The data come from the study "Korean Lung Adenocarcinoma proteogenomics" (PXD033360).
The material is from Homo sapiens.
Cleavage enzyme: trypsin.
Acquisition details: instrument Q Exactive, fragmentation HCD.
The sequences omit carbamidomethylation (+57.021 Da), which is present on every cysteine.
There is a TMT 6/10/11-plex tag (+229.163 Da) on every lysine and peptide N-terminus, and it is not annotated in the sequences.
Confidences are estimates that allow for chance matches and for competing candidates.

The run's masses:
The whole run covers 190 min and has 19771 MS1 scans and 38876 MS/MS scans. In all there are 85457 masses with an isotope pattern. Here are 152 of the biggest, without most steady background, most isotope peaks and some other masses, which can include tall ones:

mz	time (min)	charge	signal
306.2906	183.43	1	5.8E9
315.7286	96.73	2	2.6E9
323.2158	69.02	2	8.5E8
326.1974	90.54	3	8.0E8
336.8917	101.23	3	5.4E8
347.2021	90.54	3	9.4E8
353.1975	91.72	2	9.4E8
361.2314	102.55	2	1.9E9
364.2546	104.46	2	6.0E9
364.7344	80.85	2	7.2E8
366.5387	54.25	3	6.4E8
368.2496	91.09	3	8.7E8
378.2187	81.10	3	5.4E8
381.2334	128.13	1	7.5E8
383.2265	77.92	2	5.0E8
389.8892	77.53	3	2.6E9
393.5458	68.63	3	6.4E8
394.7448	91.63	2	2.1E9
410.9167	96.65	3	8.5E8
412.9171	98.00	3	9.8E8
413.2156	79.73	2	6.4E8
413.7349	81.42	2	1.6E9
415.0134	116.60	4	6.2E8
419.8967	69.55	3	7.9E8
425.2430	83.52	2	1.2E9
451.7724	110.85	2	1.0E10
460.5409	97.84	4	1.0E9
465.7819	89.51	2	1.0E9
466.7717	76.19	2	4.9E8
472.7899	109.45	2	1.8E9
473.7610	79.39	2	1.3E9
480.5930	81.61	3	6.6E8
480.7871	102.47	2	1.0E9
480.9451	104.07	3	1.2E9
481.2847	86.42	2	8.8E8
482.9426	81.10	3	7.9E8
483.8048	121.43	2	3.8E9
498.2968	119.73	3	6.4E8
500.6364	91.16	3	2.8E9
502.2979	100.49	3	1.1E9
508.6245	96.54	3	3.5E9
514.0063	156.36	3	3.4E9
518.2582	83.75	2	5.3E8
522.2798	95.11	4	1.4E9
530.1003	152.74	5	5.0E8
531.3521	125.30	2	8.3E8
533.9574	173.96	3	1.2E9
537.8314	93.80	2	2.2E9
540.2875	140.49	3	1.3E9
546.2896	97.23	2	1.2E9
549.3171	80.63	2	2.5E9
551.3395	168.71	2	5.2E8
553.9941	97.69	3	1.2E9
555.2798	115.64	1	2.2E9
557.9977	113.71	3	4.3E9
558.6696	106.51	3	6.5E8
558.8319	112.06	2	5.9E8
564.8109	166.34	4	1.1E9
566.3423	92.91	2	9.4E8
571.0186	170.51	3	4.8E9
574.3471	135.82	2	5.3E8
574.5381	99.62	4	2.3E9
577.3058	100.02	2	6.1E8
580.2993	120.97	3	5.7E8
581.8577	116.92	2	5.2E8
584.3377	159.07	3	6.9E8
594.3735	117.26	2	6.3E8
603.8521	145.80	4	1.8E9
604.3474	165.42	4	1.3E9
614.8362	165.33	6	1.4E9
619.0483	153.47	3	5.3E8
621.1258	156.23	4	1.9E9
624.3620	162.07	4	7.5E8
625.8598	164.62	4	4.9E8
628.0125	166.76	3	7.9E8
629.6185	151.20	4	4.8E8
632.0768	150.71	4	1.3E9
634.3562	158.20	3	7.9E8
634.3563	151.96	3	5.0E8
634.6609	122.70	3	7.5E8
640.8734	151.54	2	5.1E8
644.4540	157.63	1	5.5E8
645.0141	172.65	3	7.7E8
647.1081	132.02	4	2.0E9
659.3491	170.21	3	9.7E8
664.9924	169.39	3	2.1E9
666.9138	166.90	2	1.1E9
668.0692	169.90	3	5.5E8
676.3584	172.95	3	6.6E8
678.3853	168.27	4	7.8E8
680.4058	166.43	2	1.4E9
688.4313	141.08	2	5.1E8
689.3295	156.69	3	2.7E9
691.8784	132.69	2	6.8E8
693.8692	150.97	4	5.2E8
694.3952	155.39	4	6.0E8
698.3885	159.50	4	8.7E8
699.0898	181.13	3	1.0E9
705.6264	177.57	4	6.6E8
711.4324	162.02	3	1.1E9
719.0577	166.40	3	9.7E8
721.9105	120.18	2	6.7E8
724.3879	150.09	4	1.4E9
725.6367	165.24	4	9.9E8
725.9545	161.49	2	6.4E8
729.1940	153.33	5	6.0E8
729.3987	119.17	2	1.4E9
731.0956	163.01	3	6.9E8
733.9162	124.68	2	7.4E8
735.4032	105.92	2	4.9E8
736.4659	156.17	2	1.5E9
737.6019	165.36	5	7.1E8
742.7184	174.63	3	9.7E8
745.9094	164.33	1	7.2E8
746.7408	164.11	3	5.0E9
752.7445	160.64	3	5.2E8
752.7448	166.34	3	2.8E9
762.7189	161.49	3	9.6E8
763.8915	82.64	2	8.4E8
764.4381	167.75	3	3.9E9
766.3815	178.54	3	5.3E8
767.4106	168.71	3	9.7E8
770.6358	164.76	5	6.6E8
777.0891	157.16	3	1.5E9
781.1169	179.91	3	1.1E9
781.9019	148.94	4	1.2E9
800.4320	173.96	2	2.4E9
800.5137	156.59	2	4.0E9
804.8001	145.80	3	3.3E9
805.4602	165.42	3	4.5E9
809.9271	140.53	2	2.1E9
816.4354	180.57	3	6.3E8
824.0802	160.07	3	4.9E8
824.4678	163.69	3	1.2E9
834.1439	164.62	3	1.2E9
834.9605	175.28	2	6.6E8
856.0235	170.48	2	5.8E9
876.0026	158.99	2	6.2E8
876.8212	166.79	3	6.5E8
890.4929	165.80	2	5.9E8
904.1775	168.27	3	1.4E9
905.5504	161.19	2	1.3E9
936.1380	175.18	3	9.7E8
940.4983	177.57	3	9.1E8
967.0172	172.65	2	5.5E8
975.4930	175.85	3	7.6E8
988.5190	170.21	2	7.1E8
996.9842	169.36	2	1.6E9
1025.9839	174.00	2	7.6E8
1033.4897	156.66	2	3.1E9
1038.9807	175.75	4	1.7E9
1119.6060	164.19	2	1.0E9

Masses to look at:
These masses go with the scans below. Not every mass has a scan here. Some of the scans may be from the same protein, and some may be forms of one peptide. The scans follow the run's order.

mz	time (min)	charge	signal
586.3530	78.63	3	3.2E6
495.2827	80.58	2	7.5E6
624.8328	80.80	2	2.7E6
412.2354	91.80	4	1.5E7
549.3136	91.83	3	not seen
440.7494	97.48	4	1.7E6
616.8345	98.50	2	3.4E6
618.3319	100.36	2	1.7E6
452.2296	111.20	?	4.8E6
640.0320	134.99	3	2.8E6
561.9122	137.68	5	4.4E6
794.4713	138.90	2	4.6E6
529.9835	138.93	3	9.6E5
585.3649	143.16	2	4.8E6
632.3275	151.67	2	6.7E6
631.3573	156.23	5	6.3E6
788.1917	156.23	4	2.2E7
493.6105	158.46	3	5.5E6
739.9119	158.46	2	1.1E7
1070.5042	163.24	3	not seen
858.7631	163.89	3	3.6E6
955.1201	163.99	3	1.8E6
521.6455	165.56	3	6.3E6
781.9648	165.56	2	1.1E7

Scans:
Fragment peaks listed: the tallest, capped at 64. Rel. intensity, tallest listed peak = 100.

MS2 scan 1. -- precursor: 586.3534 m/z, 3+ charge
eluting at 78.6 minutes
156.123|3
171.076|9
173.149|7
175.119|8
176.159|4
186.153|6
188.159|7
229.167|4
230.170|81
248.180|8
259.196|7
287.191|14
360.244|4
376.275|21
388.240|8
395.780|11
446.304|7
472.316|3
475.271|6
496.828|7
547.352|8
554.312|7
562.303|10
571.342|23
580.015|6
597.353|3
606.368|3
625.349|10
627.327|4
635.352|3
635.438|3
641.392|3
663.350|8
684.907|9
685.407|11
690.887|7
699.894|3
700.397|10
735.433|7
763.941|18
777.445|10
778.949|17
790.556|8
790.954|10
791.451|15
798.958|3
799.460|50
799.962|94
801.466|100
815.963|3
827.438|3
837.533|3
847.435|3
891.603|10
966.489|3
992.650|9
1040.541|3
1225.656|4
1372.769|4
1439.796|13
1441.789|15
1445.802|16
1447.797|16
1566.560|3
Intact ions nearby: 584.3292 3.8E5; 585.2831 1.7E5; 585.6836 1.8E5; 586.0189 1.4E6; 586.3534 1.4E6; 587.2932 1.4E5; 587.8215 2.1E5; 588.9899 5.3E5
Possible identities:
1. GTSSTTTTGKK as its M+1 isotope [99%]
Source protein: Plasminogen (PLG, P00747)
Assignments: 230.170: tag ion | 259.196: a1 | 287.191: b1 | 360.244: a2 | 376.275: y1 | 388.240: b2 | 395.780: y3++ | 446.304: y4++ | 475.271: b3 | 496.828: y5++ | 547.352: y6++ | 562.303: b4 | 580.015: prec-H2O+++ | 635.352: a5 | 641.392: y8++ | 663.350: b5 | 684.907: y9++ | 685.407: y9++ isotope | 690.887: b10++ | 735.433: y10++ | 790.556: y3 | 847.435: b7-H2O | 891.603: y4 | 966.489: b8 | 992.650: y5

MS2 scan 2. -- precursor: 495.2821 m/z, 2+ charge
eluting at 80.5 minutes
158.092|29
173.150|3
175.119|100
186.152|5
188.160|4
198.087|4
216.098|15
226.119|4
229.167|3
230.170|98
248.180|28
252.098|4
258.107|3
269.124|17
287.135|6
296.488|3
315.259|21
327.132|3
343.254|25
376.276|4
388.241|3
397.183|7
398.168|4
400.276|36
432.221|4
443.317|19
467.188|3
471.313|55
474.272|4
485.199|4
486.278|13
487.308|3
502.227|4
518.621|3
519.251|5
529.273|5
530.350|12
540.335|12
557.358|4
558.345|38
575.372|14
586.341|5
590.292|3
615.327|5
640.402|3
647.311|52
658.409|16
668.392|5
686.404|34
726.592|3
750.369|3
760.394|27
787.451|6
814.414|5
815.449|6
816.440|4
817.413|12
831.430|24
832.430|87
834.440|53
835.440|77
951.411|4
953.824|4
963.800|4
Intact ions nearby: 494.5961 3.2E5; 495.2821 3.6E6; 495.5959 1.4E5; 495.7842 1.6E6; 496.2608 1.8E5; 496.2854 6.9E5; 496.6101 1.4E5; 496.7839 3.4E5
Possible identities:
1. LGASQER [99%]
Source protein: Elongin-A (ELOA, Q14241)
Assignments: 158.092: y1-NH3 | 175.119: y1 | 198.087: SQ-H2O internal | 216.098: SQ internal | 230.170: tag ion | 258.107: QE internal | 287.135: y2-NH3 | 315.259: a1 | 343.254: b1 | 400.276: b2 | 432.221: y3 | 443.317: a3 | 471.313: b3 | 486.278: prec-H2O++ | 502.227: y4-NH3 | 519.251: y4 | 530.350: a4 | 540.335: b4-H2O | 558.345: b4 | 590.292: y5 | 647.311: y6 | 658.409: a5 | 668.392: b5-H2O | 686.404: b5 | 787.451: a6 | 815.449: b6

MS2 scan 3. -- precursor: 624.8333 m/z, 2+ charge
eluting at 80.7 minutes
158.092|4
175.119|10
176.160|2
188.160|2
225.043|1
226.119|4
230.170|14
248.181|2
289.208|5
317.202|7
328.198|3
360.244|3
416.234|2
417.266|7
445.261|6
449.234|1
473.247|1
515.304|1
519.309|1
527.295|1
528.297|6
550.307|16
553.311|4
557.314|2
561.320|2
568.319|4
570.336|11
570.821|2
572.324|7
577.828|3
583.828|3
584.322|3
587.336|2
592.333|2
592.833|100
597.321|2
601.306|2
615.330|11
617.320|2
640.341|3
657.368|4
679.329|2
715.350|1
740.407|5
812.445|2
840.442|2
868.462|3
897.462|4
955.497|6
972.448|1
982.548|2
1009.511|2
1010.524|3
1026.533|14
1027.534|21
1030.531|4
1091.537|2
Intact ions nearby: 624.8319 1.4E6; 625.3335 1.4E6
Possible identities:
1. SQM(ox)SPQGLR [99%]
Source protein: Integrin beta-4 (ITGB4, P16144)
Assignments: 158.092: y1-NH3 | 175.119: y1 | 230.170: tag ion | 289.208: a1 | 317.202: b1 | 328.198: y3-NH3 | 417.266: a2 | 445.261: b2 | 528.297: b3-CH4SO | 553.311: y5-NH3 | 570.336: y5 | 592.833: prec-CH4SO++ | 615.330: b4-CH4SO | 640.341: y6-NH3 | 657.368: y6 | 679.329: b4 | 740.407: y7-CH4SO | 840.442: b6-CH4SO | 868.462: y8-CH4SO | 897.462: b7-CH4SO

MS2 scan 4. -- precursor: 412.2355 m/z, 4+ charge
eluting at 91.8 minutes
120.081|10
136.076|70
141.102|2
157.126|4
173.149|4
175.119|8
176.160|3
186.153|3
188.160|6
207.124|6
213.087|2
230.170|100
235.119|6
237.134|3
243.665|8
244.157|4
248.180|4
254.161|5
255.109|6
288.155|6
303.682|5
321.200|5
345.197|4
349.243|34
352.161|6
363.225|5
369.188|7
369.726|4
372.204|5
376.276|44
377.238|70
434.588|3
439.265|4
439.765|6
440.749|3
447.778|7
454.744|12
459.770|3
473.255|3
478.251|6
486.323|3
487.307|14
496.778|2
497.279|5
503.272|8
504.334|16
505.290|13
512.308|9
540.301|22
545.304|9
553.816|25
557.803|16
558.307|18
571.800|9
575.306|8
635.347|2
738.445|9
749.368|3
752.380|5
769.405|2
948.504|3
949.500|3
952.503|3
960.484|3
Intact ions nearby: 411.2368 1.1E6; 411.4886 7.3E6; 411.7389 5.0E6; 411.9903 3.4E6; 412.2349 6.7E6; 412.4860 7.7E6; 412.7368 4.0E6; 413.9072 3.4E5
Possible identities:
1. FYPDRPHQK [99%]
Source protein: Ubiquitin carboxyl-terminal hydrolase 7 (USP7, Q93009)
Assignments: 120.081: imm(F) | 136.076: imm(Y) | 207.124: PH-CO internal | 213.087: PD internal | 230.170: tag ion | 235.119: PH internal | 244.157: y2-NH3++ | 254.161: RP internal | 321.200: y3++ | 349.243: a1 | 369.188: PDR internal | 369.726: y4++ | 376.276: y1 | 377.238: b1 | 439.265: y5-NH3++ | 447.778: y5++ | 454.744: b5++ | 486.323: y2-H2O | 487.307: y2-NH3 | 496.778: y6-NH3++ | 503.272: b6++ | 504.334: y2 | 505.290: y6++ | 512.308: a2 | 540.301: b2 | 545.304: y7-NH3++ | 553.816: y7++ | 571.800: b7++ | 635.347: y8++ | 738.445: y4 | 752.380: b4

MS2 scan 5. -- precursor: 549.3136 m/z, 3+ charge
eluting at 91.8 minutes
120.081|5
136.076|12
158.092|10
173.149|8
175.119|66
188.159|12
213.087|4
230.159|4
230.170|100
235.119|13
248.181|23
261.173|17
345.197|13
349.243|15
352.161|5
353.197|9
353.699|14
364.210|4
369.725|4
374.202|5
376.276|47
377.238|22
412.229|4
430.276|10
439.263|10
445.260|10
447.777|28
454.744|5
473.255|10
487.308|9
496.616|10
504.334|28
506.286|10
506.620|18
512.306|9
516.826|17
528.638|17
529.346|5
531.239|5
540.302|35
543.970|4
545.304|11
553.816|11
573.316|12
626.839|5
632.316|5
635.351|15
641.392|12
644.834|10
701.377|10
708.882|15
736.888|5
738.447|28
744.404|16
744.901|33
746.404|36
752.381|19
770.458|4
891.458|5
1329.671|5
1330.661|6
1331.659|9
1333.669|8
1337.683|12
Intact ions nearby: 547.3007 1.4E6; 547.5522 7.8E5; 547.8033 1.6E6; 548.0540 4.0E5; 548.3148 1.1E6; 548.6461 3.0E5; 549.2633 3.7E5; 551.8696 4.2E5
The same neutral mass as scan 4, at another charge and at about the same time. Recurring here: that scan's b5++, y1, y2, y4, y4++, y5++, y7++ and y8++.
Possible identities:
1. FYPDRPHQK [99%]
Source protein: Ubiquitin carboxyl-terminal hydrolase 7 (USP7, Q93009)
Assignments: 120.081: imm(F) | 136.076: imm(Y) | 230.170: tag ion | 349.243: a1 | 369.725: y4++ | 376.276: y1 | 377.238: b1 | 439.263: y5-NH3++ | 447.777: y5++ | 454.744: b5++ | 487.308: y2-NH3 | 504.334: y2 | 512.306: a2 | 540.302: b2 | 545.304: y7-NH3++ | 553.816: y7++ | 626.839: y8-NH3++ | 635.351: y8++ | 641.392: y3 | 738.447: y4 | 752.381: b4 | 891.458: b5-NH3

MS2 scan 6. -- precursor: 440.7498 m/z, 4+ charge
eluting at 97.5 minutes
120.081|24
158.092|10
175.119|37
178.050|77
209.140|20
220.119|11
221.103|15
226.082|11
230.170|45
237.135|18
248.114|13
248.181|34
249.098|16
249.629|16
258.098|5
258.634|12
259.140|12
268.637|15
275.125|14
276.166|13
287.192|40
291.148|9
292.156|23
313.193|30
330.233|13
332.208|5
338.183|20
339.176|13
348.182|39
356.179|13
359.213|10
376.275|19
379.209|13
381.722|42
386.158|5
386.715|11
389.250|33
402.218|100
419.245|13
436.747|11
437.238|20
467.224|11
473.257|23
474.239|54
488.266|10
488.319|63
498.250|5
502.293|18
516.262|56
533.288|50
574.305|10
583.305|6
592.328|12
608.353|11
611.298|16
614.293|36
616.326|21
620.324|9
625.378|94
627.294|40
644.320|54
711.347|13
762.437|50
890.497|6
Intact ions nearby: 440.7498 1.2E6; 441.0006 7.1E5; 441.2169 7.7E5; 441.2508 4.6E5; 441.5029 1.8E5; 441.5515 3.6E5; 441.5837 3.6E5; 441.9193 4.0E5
Possible identities:
1. GDNQILQHHVLTR [99%]
Source protein: Stonin-2 (STON2, Q8WXE9)
Assignments: 158.092: y1-NH3 | 175.119: y1 | 209.140: HV-CO internal | 230.170: tag ion | 237.135: HV internal | 259.140: y2-NH3 | 275.125: HH internal | 276.166: y2 | 287.192: b1 | 313.193: y5++ | 379.209: LQH internal | 381.722: y6++ | 389.250: y3 | 402.218: b2 | 436.747: y7-H2O++ | 437.238: y7-NH3++ | 488.266: a3 | 488.319: y4 | 498.250: b3-H2O | 502.293: y8++ | 516.262: b3 | 608.353: y5-NH3 | 616.326: a4 | 625.378: y5 | 627.294: b4-NH3 | 644.320: b4 | 762.437: y6 | 890.497: y7

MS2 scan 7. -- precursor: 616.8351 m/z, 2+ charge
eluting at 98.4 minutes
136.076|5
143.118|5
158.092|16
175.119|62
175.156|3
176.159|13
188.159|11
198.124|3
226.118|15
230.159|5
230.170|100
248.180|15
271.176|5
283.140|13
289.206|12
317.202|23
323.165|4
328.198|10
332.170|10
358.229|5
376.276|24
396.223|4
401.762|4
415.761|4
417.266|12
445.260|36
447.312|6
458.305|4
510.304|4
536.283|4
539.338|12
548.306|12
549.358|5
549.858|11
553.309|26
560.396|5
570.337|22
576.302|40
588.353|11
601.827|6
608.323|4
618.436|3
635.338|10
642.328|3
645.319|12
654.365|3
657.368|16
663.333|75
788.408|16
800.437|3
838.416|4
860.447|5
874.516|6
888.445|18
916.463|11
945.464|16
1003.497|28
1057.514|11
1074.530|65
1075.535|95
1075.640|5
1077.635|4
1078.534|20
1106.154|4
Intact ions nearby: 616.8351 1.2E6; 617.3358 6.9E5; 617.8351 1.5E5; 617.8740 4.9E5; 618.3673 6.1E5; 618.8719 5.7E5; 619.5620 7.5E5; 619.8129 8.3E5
Compared with scan 3, the neutral mass is about 16.00 Da lighter. Shared peaks include that scan's b1, b2, y1, y5 and y6. Shifted by that mass: that scan's b4 to 663.333.
Possible identities:
1. SQMSPQGLR [99%]
Source protein: Integrin beta-4 (ITGB4, P16144)
Assignments: 158.092: y1-NH3 | 175.119: y1 | 198.124: PQ-CO internal | 226.118: PQ internal | 230.170: tag ion | 271.176: y2-NH3 | 283.140: PQG internal | 289.206: a1 | 317.202: b1 | 328.198: y3-NH3 | 396.223: PQGL internal | 417.266: a2 | 445.260: b2 | 548.306: a3 | 553.309: y5-NH3 | 570.337: y5 | 576.302: b3 | 608.323: prec-NH3++ | 635.338: a4 | 645.319: b4-H2O | 657.368: y6 | 663.333: b4 | 788.408: y7 | 860.447: a6 | 888.445: b6 | 916.463: y8 | 945.464: b7

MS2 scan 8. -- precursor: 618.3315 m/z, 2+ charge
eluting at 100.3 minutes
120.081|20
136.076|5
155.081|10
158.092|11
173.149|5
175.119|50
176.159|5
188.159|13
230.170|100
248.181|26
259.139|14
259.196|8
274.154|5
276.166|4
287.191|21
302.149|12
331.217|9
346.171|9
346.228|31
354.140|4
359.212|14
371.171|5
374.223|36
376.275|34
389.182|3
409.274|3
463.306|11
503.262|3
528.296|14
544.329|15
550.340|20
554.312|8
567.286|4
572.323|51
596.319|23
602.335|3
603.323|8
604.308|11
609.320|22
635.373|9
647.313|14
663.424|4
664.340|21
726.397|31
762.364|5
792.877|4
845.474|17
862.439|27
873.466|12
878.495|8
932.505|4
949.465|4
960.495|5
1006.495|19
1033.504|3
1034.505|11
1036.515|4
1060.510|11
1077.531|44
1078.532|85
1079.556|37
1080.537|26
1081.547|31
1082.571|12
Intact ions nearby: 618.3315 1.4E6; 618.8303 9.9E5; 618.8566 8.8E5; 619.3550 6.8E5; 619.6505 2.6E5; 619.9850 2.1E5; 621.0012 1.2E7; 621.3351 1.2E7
Possible identities:
1. GSPTPGFSTR [99%]
Source protein: Protein FAM83H (FAM83H, Q6ZRV2)
Assignments: 120.081: imm(F) | 158.092: y1-NH3 | 175.119: y1 | 230.170: tag ion | 259.139: y2-NH3 | 259.196: a1 | 276.166: y2 | 287.191: b1 | 302.149: PGF internal | 346.171: y3-NH3 | 346.228: a2 | 374.223: b2 | 389.182: PGFS internal | 544.329: a4 | 554.312: b4-H2O | 567.286: y5 | 572.323: b4 | 609.320: prec-H2O++ | 647.313: y6-NH3 | 664.340: y6 | 726.397: b6 | 845.474: a7 | 862.439: y8 | 873.466: b7 | 932.505: a8 | 949.465: y9 | 960.495: b8

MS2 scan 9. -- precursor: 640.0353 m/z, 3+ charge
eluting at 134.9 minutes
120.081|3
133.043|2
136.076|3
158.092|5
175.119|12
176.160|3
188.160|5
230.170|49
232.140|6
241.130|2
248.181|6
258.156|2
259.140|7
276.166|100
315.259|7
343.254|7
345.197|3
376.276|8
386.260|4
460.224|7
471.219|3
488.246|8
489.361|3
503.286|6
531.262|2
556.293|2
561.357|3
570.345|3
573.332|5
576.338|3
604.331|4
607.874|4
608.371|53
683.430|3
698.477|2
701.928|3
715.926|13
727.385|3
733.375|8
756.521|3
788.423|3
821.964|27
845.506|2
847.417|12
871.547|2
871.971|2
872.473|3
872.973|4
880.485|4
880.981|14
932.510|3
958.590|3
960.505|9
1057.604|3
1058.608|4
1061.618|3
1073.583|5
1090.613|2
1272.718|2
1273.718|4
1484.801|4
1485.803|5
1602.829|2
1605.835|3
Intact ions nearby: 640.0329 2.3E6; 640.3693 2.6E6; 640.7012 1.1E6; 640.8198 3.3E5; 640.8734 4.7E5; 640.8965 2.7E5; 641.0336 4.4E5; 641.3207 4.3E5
Possible identities:
1. LCTENLLKPDTR [99%]
Source protein: Integrin beta-4 (ITGB4, P16144)
Assignments: 133.043: imm(C(cam)) | 158.092: y1-NH3 | 175.119: y1 | 230.170: tag ion | 258.156: y2-H2O | 259.140: y2-NH3 | 276.166: y2 | 315.259: a1 | 343.254: b1 | 471.219: y4-NH3 | 488.246: y4 | 503.286: b2 | 570.345: KPD internal | 576.338: a3 | 604.331: b3 | 683.430: LKPD internal | 698.477: NLLK internal | 715.926: b8++ | 733.375: b4 | 788.423: y11++ | 821.964: b10++ | 845.506: y5 | 847.417: b5 | 932.510: a6 | 958.590: y6 | 960.505: b6 | 1073.583: b7

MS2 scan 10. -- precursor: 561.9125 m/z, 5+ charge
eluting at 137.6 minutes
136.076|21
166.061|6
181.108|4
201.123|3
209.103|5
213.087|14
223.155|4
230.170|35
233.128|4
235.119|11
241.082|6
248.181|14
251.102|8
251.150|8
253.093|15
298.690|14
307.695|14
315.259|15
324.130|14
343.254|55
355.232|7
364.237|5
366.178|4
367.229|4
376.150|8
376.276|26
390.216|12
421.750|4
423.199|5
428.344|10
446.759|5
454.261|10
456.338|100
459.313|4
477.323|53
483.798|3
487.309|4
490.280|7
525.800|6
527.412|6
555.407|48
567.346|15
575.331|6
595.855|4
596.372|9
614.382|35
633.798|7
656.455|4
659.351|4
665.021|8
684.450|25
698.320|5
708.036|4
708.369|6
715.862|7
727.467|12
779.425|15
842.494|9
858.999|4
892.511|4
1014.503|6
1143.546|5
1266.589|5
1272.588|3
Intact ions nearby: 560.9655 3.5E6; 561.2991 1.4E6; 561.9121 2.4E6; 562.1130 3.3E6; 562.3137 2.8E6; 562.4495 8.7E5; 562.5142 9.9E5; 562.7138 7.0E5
Possible identities:
1. LLVEEGCEDRILVAHDIHTK [99%]
Source protein: N-acetyltaurine hydrolase (PTER, Q96BW5)
Assignments: 181.108: AH-CO internal | 209.103: AH internal | 223.155: IH-CO internal | 230.170: tag ion | 251.150: IH internal | 253.093: HD internal | 298.690: y3-H2O++ | 307.695: y3++ | 315.259: a1 | 324.130: AHD internal | 343.254: b1 | 355.232: y4-H2O++ | 364.237: y4++ | 366.178: HDI internal | 376.276: y1 | 421.750: y5++ | 423.199: VAHD internal | 428.344: a2 | 456.338: b2 | 459.313: y2-H2O | 477.323: y2 | 490.280: y6++ | 525.800: y7++ | 527.412: a3 | 555.407: b3 | 575.331: y8++ | 596.372: y3-H2O | 614.382: y3 | 656.455: a4 | 665.021: y15+++ | 684.450: b4 | 708.036: y16+++ | 708.369: y16+++ isotope | 715.862: b10++ | 727.467: y4 | 842.494: y5

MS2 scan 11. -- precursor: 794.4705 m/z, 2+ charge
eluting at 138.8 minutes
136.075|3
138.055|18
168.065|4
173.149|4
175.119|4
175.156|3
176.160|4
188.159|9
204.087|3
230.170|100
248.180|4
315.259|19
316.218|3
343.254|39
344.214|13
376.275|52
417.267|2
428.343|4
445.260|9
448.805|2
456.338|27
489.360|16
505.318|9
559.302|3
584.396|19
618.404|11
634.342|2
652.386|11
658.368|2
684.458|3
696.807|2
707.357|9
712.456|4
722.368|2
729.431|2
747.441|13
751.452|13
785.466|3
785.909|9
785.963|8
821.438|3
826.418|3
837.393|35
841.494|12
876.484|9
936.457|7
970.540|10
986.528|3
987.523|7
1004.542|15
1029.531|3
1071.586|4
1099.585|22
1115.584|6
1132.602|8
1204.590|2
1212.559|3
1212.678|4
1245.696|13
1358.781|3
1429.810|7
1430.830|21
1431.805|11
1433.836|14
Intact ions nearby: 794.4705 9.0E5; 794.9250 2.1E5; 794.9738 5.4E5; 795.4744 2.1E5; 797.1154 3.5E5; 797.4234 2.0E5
Possible identities:
1. LLQQEEEIK [99%]
Source protein: Arginine--tRNA ligase, cytoplasmic (RARS1, P54136)
Assignments: 230.170: tag ion | 315.259: a1 | 343.254: b1 | 376.275: y1 | 428.343: a2 | 456.338: b2 | 489.360: y2 | 584.396: b3 | 618.404: y3 | 684.458: a4 | 712.456: b4 | 729.431: y4-H2O | 747.441: y4 | 785.466: prec-H2O++ | 785.963: prec-NH3++ | 841.494: b5 | 876.484: y5 | 970.540: b6 | 986.528: y6-H2O | 987.523: y6-NH3 | 1004.542: y6 | 1071.586: a7 | 1099.585: b7 | 1115.584: y7-NH3 | 1132.602: y7 | 1212.678: b8 | 1245.696: y8

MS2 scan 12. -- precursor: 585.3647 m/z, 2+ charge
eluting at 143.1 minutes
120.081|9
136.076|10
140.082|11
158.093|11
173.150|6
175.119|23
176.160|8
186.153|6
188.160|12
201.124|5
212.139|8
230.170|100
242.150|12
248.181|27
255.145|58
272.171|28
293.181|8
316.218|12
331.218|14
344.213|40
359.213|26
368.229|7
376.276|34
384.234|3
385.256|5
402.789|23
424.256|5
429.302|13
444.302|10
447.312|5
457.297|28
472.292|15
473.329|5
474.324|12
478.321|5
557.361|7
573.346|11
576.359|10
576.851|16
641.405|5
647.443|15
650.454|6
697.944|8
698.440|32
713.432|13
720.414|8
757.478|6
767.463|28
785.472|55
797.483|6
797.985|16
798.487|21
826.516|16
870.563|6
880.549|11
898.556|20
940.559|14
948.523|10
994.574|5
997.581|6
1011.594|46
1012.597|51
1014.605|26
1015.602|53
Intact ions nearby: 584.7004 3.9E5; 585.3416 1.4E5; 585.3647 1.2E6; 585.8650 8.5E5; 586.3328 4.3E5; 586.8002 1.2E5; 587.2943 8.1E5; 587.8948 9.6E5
Possible identities:
1. NLQLSLPR [99%]
Source protein: Sortilin-related receptor (SORL1, Q92673)
Assignments: 158.093: y1-NH3 | 175.119: y1 | 230.170: tag ion | 255.145: y2-NH3 | 272.171: y2 | 316.218: a1 | 344.213: b1 | 368.229: y3-NH3 | 385.256: y3 | 429.302: a2 | 457.297: b2 | 472.292: y4 | 557.361: a3 | 576.359: prec-H2O++ | 576.851: prec-NH3++ | 698.440: b4 | 713.432: y6 | 757.478: a5 | 767.463: b5-H2O | 785.472: b5 | 826.516: y7 | 870.563: a6 | 880.549: b6-H2O | 898.556: b6

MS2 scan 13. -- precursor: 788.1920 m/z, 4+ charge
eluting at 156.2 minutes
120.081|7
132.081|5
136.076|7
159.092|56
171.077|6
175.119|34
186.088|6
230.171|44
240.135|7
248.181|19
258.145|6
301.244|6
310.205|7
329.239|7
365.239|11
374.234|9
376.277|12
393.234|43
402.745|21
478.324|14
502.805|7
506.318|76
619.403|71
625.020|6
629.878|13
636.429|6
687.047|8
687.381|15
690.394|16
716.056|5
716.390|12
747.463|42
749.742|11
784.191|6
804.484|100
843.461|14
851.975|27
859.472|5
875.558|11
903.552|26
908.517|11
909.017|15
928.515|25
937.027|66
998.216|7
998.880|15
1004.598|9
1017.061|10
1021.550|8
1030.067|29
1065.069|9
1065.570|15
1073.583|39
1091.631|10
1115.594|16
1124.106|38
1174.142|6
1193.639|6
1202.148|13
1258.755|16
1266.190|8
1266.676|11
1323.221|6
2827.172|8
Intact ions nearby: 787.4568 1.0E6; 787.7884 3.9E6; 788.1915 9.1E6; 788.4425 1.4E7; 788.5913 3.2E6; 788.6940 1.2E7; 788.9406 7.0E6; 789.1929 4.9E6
Possible identities:
1. YILQGVTSWGLGCARPNKPGVYVR [99%]
Source protein: Plasminogen (PLG, P00747)
Assignments: 136.076: imm(Y) | 159.092: imm(W) | 175.119: y1 | 186.088: QG internal | 230.171: tag ion | 240.135: GVT-H2O internal | 258.145: GVT internal | 365.239: a1 | 393.234: b1 | 478.324: a2 | 506.318: b2 | 619.403: b3 | 625.020: y15+++ | 629.878: y9++ | 687.047: y16+++ | 687.381: y16+++ isotope | 690.394: y6 | 716.056: y17+++ | 716.390: y17+++ isotope | 747.463: b4 | 749.742: y18+++ | 804.484: b5 | 843.461: y13-NH3++ | 851.975: y13++ | 875.558: a6 | 903.552: b6 | 908.517: y14++ | 909.017: y14++ isotope | 928.515: y15-NH3++ | 937.027: y15++ | 1004.598: b7 | 1021.550: y16-NH3++ | 1030.067: y16++ | 1065.069: y17-NH3++ | 1065.570: y17-NH3++ isotope | 1073.583: y17++ | 1091.631: b8 | 1115.594: y18-NH3++ | 1124.106: y18++ | 1193.639: y20-NH3++ | 1202.148: y20++ | 1258.755: y9 | 1266.190: y21++

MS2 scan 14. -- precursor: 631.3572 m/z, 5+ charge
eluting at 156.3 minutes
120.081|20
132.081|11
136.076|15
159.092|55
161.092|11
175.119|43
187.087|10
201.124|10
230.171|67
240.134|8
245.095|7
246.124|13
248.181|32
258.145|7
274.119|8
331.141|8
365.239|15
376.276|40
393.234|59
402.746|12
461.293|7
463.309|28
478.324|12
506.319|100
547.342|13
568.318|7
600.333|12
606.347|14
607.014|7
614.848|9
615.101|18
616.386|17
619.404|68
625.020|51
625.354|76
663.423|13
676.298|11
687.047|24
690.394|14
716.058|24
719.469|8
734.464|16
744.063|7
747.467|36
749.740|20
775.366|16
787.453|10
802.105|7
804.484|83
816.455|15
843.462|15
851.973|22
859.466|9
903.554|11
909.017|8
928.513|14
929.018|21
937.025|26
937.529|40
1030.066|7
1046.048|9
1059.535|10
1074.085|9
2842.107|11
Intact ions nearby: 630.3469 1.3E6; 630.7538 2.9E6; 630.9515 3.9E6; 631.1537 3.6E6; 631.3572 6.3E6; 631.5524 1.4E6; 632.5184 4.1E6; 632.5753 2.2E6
Possible identities:
1. YILQGVTSWGLGCARPNKPGVYVR as its M+3 isotope [99%]
Source protein: Plasminogen (PLG, P00747)
Assignments: 136.076: imm(Y) | 159.092: imm(W) | 175.119: y1 | 201.124: VT internal | 230.171: tag ion | 240.134: GVT-H2O internal | 246.124: SW-CO internal | 258.145: GVT internal | 274.119: SW internal | 331.141: SWG internal | 365.239: a1 | 393.234: b1 | 478.324: a2 | 506.319: b2 | 568.318: y13+++ | 619.404: b3 | 625.020: y15+++ | 625.354: y15+++ isotope | 687.047: y16+++ | 690.394: y6 | 716.058: y17+++ | 719.469: a4 | 747.467: b4 | 749.740: y18+++ | 787.453: b5-NH3 | 804.484: b5 | 843.462: y13-NH3++ | 851.973: y13++ | 903.554: b6 | 928.513: y15-NH3++ | 929.018: y15-NH3++ isotope | 937.025: y15++ | 937.529: y15++ isotope | 1030.066: y16++

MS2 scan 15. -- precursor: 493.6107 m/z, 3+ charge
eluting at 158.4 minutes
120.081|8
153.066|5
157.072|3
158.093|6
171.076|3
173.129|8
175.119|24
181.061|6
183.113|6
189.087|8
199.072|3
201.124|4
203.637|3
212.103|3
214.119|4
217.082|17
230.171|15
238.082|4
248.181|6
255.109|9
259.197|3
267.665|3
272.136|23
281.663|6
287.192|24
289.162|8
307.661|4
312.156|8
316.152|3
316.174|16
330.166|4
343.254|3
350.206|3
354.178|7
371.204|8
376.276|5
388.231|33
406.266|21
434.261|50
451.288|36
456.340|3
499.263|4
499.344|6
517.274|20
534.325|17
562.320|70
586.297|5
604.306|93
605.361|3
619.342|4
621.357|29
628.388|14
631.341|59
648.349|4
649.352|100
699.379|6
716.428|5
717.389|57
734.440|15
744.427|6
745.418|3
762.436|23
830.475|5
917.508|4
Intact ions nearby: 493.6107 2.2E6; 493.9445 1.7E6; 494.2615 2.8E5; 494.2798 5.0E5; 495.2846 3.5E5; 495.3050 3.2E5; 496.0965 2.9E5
Possible identities:
1. GFQSLLSEVNR [99%]
Source protein: Serpin B8 (SERPINB8, P50452)
Assignments: 120.081: imm(F) | 158.093: y1-NH3 | 173.129: SL-CO internal | 175.119: y1 | 183.113: SL-H2O internal | 189.087: SE-CO internal | 199.072: SE-H2O internal | 201.124: SL internal | 214.119: VN internal | 217.082: SE internal | 230.171: tag ion | 259.197: a1 | 272.136: y2-NH3 | 287.192: b1 | 289.162: y2 | 312.156: LSE-H2O internal | 316.152: SEV internal | 330.166: LSE internal | 371.204: y3-NH3 | 388.231: y3 | 406.266: a2 | 434.261: b2 | 499.263: y4-H2O | 517.274: y4 | 534.325: a3 | 562.320: b3 | 586.297: y5-H2O | 604.306: y5 | 621.357: a4 | 631.341: b4-H2O | 649.352: b4 | 699.379: y6-H2O | 717.389: y6 | 734.440: a5 | 744.427: b5-H2O | 762.436: b5 | 830.475: y7 | 917.508: y8

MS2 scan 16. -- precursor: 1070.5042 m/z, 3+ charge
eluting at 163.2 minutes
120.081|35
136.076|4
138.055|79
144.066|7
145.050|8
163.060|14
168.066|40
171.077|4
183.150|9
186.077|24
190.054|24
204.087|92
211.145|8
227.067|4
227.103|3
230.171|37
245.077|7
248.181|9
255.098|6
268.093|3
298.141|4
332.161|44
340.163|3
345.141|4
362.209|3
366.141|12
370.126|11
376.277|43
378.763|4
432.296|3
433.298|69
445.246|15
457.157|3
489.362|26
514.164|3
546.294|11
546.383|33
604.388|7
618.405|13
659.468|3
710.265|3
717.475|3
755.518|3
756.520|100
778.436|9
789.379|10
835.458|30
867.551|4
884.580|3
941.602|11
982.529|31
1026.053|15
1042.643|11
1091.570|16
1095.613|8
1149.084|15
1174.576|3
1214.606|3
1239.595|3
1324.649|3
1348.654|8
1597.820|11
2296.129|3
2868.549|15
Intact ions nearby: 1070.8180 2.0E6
Possible identities: unassigned

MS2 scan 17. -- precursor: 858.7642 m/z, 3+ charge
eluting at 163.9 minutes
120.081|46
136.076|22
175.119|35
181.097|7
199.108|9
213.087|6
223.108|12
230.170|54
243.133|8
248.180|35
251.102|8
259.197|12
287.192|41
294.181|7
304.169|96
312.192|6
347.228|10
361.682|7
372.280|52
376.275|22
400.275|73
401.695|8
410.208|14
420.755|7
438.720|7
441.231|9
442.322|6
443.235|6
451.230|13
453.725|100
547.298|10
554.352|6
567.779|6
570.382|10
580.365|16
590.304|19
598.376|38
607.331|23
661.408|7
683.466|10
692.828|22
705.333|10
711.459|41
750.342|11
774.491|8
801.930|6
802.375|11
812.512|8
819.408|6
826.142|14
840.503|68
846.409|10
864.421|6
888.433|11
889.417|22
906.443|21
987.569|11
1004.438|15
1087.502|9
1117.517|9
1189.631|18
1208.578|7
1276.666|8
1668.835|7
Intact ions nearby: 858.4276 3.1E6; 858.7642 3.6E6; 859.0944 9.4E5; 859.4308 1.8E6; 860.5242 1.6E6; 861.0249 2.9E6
Possible identities:
1. GLPTLEFSDSYLDSPDFRER as its M+1 isotope [99%]
Source protein: Rho GTPase-activating protein 42 (ARHGAP42, A6NI28)
Assignments: 120.081: imm(F) | 136.076: imm(Y) | 175.119: y1 | 181.097: PT-H2O internal | 199.108: PT internal | 213.087: PD internal | 223.108: SY-CO internal | 230.170: tag ion | 243.133: LE internal | 251.102: SY internal | 259.197: a1 | 287.192: b1 | 294.181: LPT-H2O internal | 304.169: y4++ | 312.192: LPT internal | 361.682: y5++ | 372.280: a2 | 400.275: b2 | 401.695: y6-NH3++ | 410.208: y6++ | 441.231: PTLE internal | 443.235: y3-NH3 | 453.725: y7++ | 567.779: y9++ | 570.382: a4 | 580.365: b4-H2O | 590.304: y4-NH3 | 598.376: b4 | 607.331: y4 | 683.466: a5 | 692.828: y11++ | 705.333: y5-NH3 | 711.459: b5 | 750.342: y12++ | 812.512: a6 | 819.408: y6 | 840.503: b6 | 888.433: y7-H2O | 889.417: y7-NH3 | 906.443: y7 | 987.569: b7 | 1004.438: y8-NH3 | 1087.502: y18++ | 1117.517: y9-NH3 | 1189.631: b9 | 1276.666: b10

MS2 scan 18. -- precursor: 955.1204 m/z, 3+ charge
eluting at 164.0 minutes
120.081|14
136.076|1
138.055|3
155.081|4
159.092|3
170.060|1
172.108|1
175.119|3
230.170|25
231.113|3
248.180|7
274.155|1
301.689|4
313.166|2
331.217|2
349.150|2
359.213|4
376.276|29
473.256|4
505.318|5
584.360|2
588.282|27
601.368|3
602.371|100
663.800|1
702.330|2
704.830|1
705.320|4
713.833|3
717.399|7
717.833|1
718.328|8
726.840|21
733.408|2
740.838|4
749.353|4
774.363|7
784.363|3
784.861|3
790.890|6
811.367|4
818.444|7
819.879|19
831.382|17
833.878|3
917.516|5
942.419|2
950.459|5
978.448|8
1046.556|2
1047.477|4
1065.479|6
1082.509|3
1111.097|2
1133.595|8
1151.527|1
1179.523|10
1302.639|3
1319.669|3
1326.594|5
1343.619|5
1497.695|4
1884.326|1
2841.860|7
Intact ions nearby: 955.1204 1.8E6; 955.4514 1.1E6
Possible identities:
1. ENDWGFSNFM(ox)AWSEVTDPEK [90%]
Source protein: Ubiquitin carboxyl-terminal hydrolase 7 (USP7, Q93009)
Assignments: 120.081: imm(F) | 159.092: imm(W) | 230.170: tag ion | 301.689: y3++ | 331.217: a1 | 349.150: FSN internal | 359.213: b1 | 376.276: y1 | 473.256: b2 | 505.318: y2 | 584.360: y3-H2O | 588.282: b3 | 602.371: y3 | 717.399: y4 | 774.363: b4 | 818.444: y5 | 831.382: b5 | 917.516: y6 | 950.459: a6 | 978.448: b6 | 1046.556: y7 | 1047.477: b7-H2O | 1065.479: b7 | 1133.595: y8 | 1151.527: a8 | 1179.523: b8 | 1302.639: y9-NH3 | 1319.669: y9 | 1326.594: b9

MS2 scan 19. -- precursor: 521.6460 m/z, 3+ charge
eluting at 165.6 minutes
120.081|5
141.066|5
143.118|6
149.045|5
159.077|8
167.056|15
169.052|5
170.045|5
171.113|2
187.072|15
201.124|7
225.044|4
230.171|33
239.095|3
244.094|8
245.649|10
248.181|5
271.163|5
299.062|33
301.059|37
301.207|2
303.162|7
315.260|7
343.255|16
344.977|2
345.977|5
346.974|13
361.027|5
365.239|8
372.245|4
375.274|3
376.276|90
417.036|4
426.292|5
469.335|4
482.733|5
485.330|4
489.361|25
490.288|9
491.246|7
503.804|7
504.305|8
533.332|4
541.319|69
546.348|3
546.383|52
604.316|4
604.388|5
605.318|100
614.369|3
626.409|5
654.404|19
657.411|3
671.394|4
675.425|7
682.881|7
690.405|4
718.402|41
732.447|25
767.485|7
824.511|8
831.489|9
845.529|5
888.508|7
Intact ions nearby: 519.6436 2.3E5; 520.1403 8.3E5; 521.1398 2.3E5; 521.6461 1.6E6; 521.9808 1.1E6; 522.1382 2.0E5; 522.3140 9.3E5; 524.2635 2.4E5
Possible identities:
1. LM(ox)DLLGEGLK [99%]
Source protein: Arginine--tRNA ligase, cytoplasmic (RARS1, P54136)
Assignments: 143.118: LG-CO internal | 159.077: GE-CO internal | 171.113: LG internal | 187.072: GE internal | 230.171: tag ion | 244.094: GEG internal | 315.260: a1 | 343.255: b1 | 376.276: y1 | 426.292: b2-CH4SO | 489.361: y2 | 490.288: b2 | 541.319: b3-CH4SO | 546.383: y3 | 605.318: b3 | 654.404: b4-CH4SO | 657.411: y4-H2O | 675.425: y4 | 690.405: a4 | 718.402: b4 | 732.447: y5 | 767.485: b5-CH4SO | 824.511: b6-CH4SO | 831.489: b5 | 845.529: y6 | 888.508: b6

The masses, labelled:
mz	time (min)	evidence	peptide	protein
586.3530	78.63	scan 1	GTSSTTTTGKK as its M+1 isotope	PLG
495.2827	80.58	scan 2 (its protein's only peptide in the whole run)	LGASQER	ELOA (rests on one peptide)
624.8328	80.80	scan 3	SQM(ox)SPQGLR	ITGB4
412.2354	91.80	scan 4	FYPDRPHQK	USP7
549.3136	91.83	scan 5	FYPDRPHQK	USP7
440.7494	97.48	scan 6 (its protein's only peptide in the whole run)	GDNQILQHHVLTR	STON2 (rests on one peptide)
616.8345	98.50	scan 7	SQMSPQGLR	ITGB4
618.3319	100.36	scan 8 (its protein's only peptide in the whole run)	GSPTPGFSTR	FAM83H (rests on one peptide)
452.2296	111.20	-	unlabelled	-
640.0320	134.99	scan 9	LCTENLLKPDTR	ITGB4
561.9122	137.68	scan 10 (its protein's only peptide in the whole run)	LLVEEGCEDRILVAHDIHTK	PTER (rests on one peptide)
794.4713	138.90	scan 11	LLQQEEEIK	RARS1
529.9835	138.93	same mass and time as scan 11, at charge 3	LLQQEEEIK	RARS1
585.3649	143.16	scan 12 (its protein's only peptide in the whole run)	NLQLSLPR	SORL1 (rests on one peptide)
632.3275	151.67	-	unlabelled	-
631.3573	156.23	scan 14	YILQGVTSWGLGCARPNKPGVYVR as its M+3 isotope	PLG
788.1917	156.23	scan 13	YILQGVTSWGLGCARPNKPGVYVR	PLG
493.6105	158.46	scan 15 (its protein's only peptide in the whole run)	GFQSLLSEVNR	SERPINB8 (rests on one peptide)
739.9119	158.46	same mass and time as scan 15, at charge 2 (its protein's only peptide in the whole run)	GFQSLLSEVNR	SERPINB8 (rests on one peptide)
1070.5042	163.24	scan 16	unlabelled	-
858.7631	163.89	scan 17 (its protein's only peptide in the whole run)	GLPTLEFSDSYLDSPDFRER as its M+1 isotope	ARHGAP42 (rests on one peptide)
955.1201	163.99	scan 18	ENDWGFSNFM(ox)AWSEVTDPEK	USP7
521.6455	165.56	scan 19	LM(ox)DLLGEGLK	RARS1
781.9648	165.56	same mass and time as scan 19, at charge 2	LM(ox)DLLGEGLK	RARS1

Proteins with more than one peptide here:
- Scans 1, 13 and 14: 2 peptides of Plasminogen (PLG, P00747). These scans cover residues 387-397 and 772-795 of its 810 residues.
- Scans 3, 7 and 9: 2 peptides of Integrin beta-4 (ITGB4, P16144). These scans cover residues 99-107 and 827-838 of its 1822 residues.
- Scans 4, 5 and 18: 2 peptides of Ubiquitin carboxyl-terminal hydrolase 7 (USP7, Q93009). These scans cover residues 105-113 and 162-181 of its 1102 residues.
- Scans 11 and 19: 2 peptides of Arginine--tRNA ligase, cytoplasmic (RARS1, P54136). These scans cover residues 12-20 and 462-471 of its 660 residues.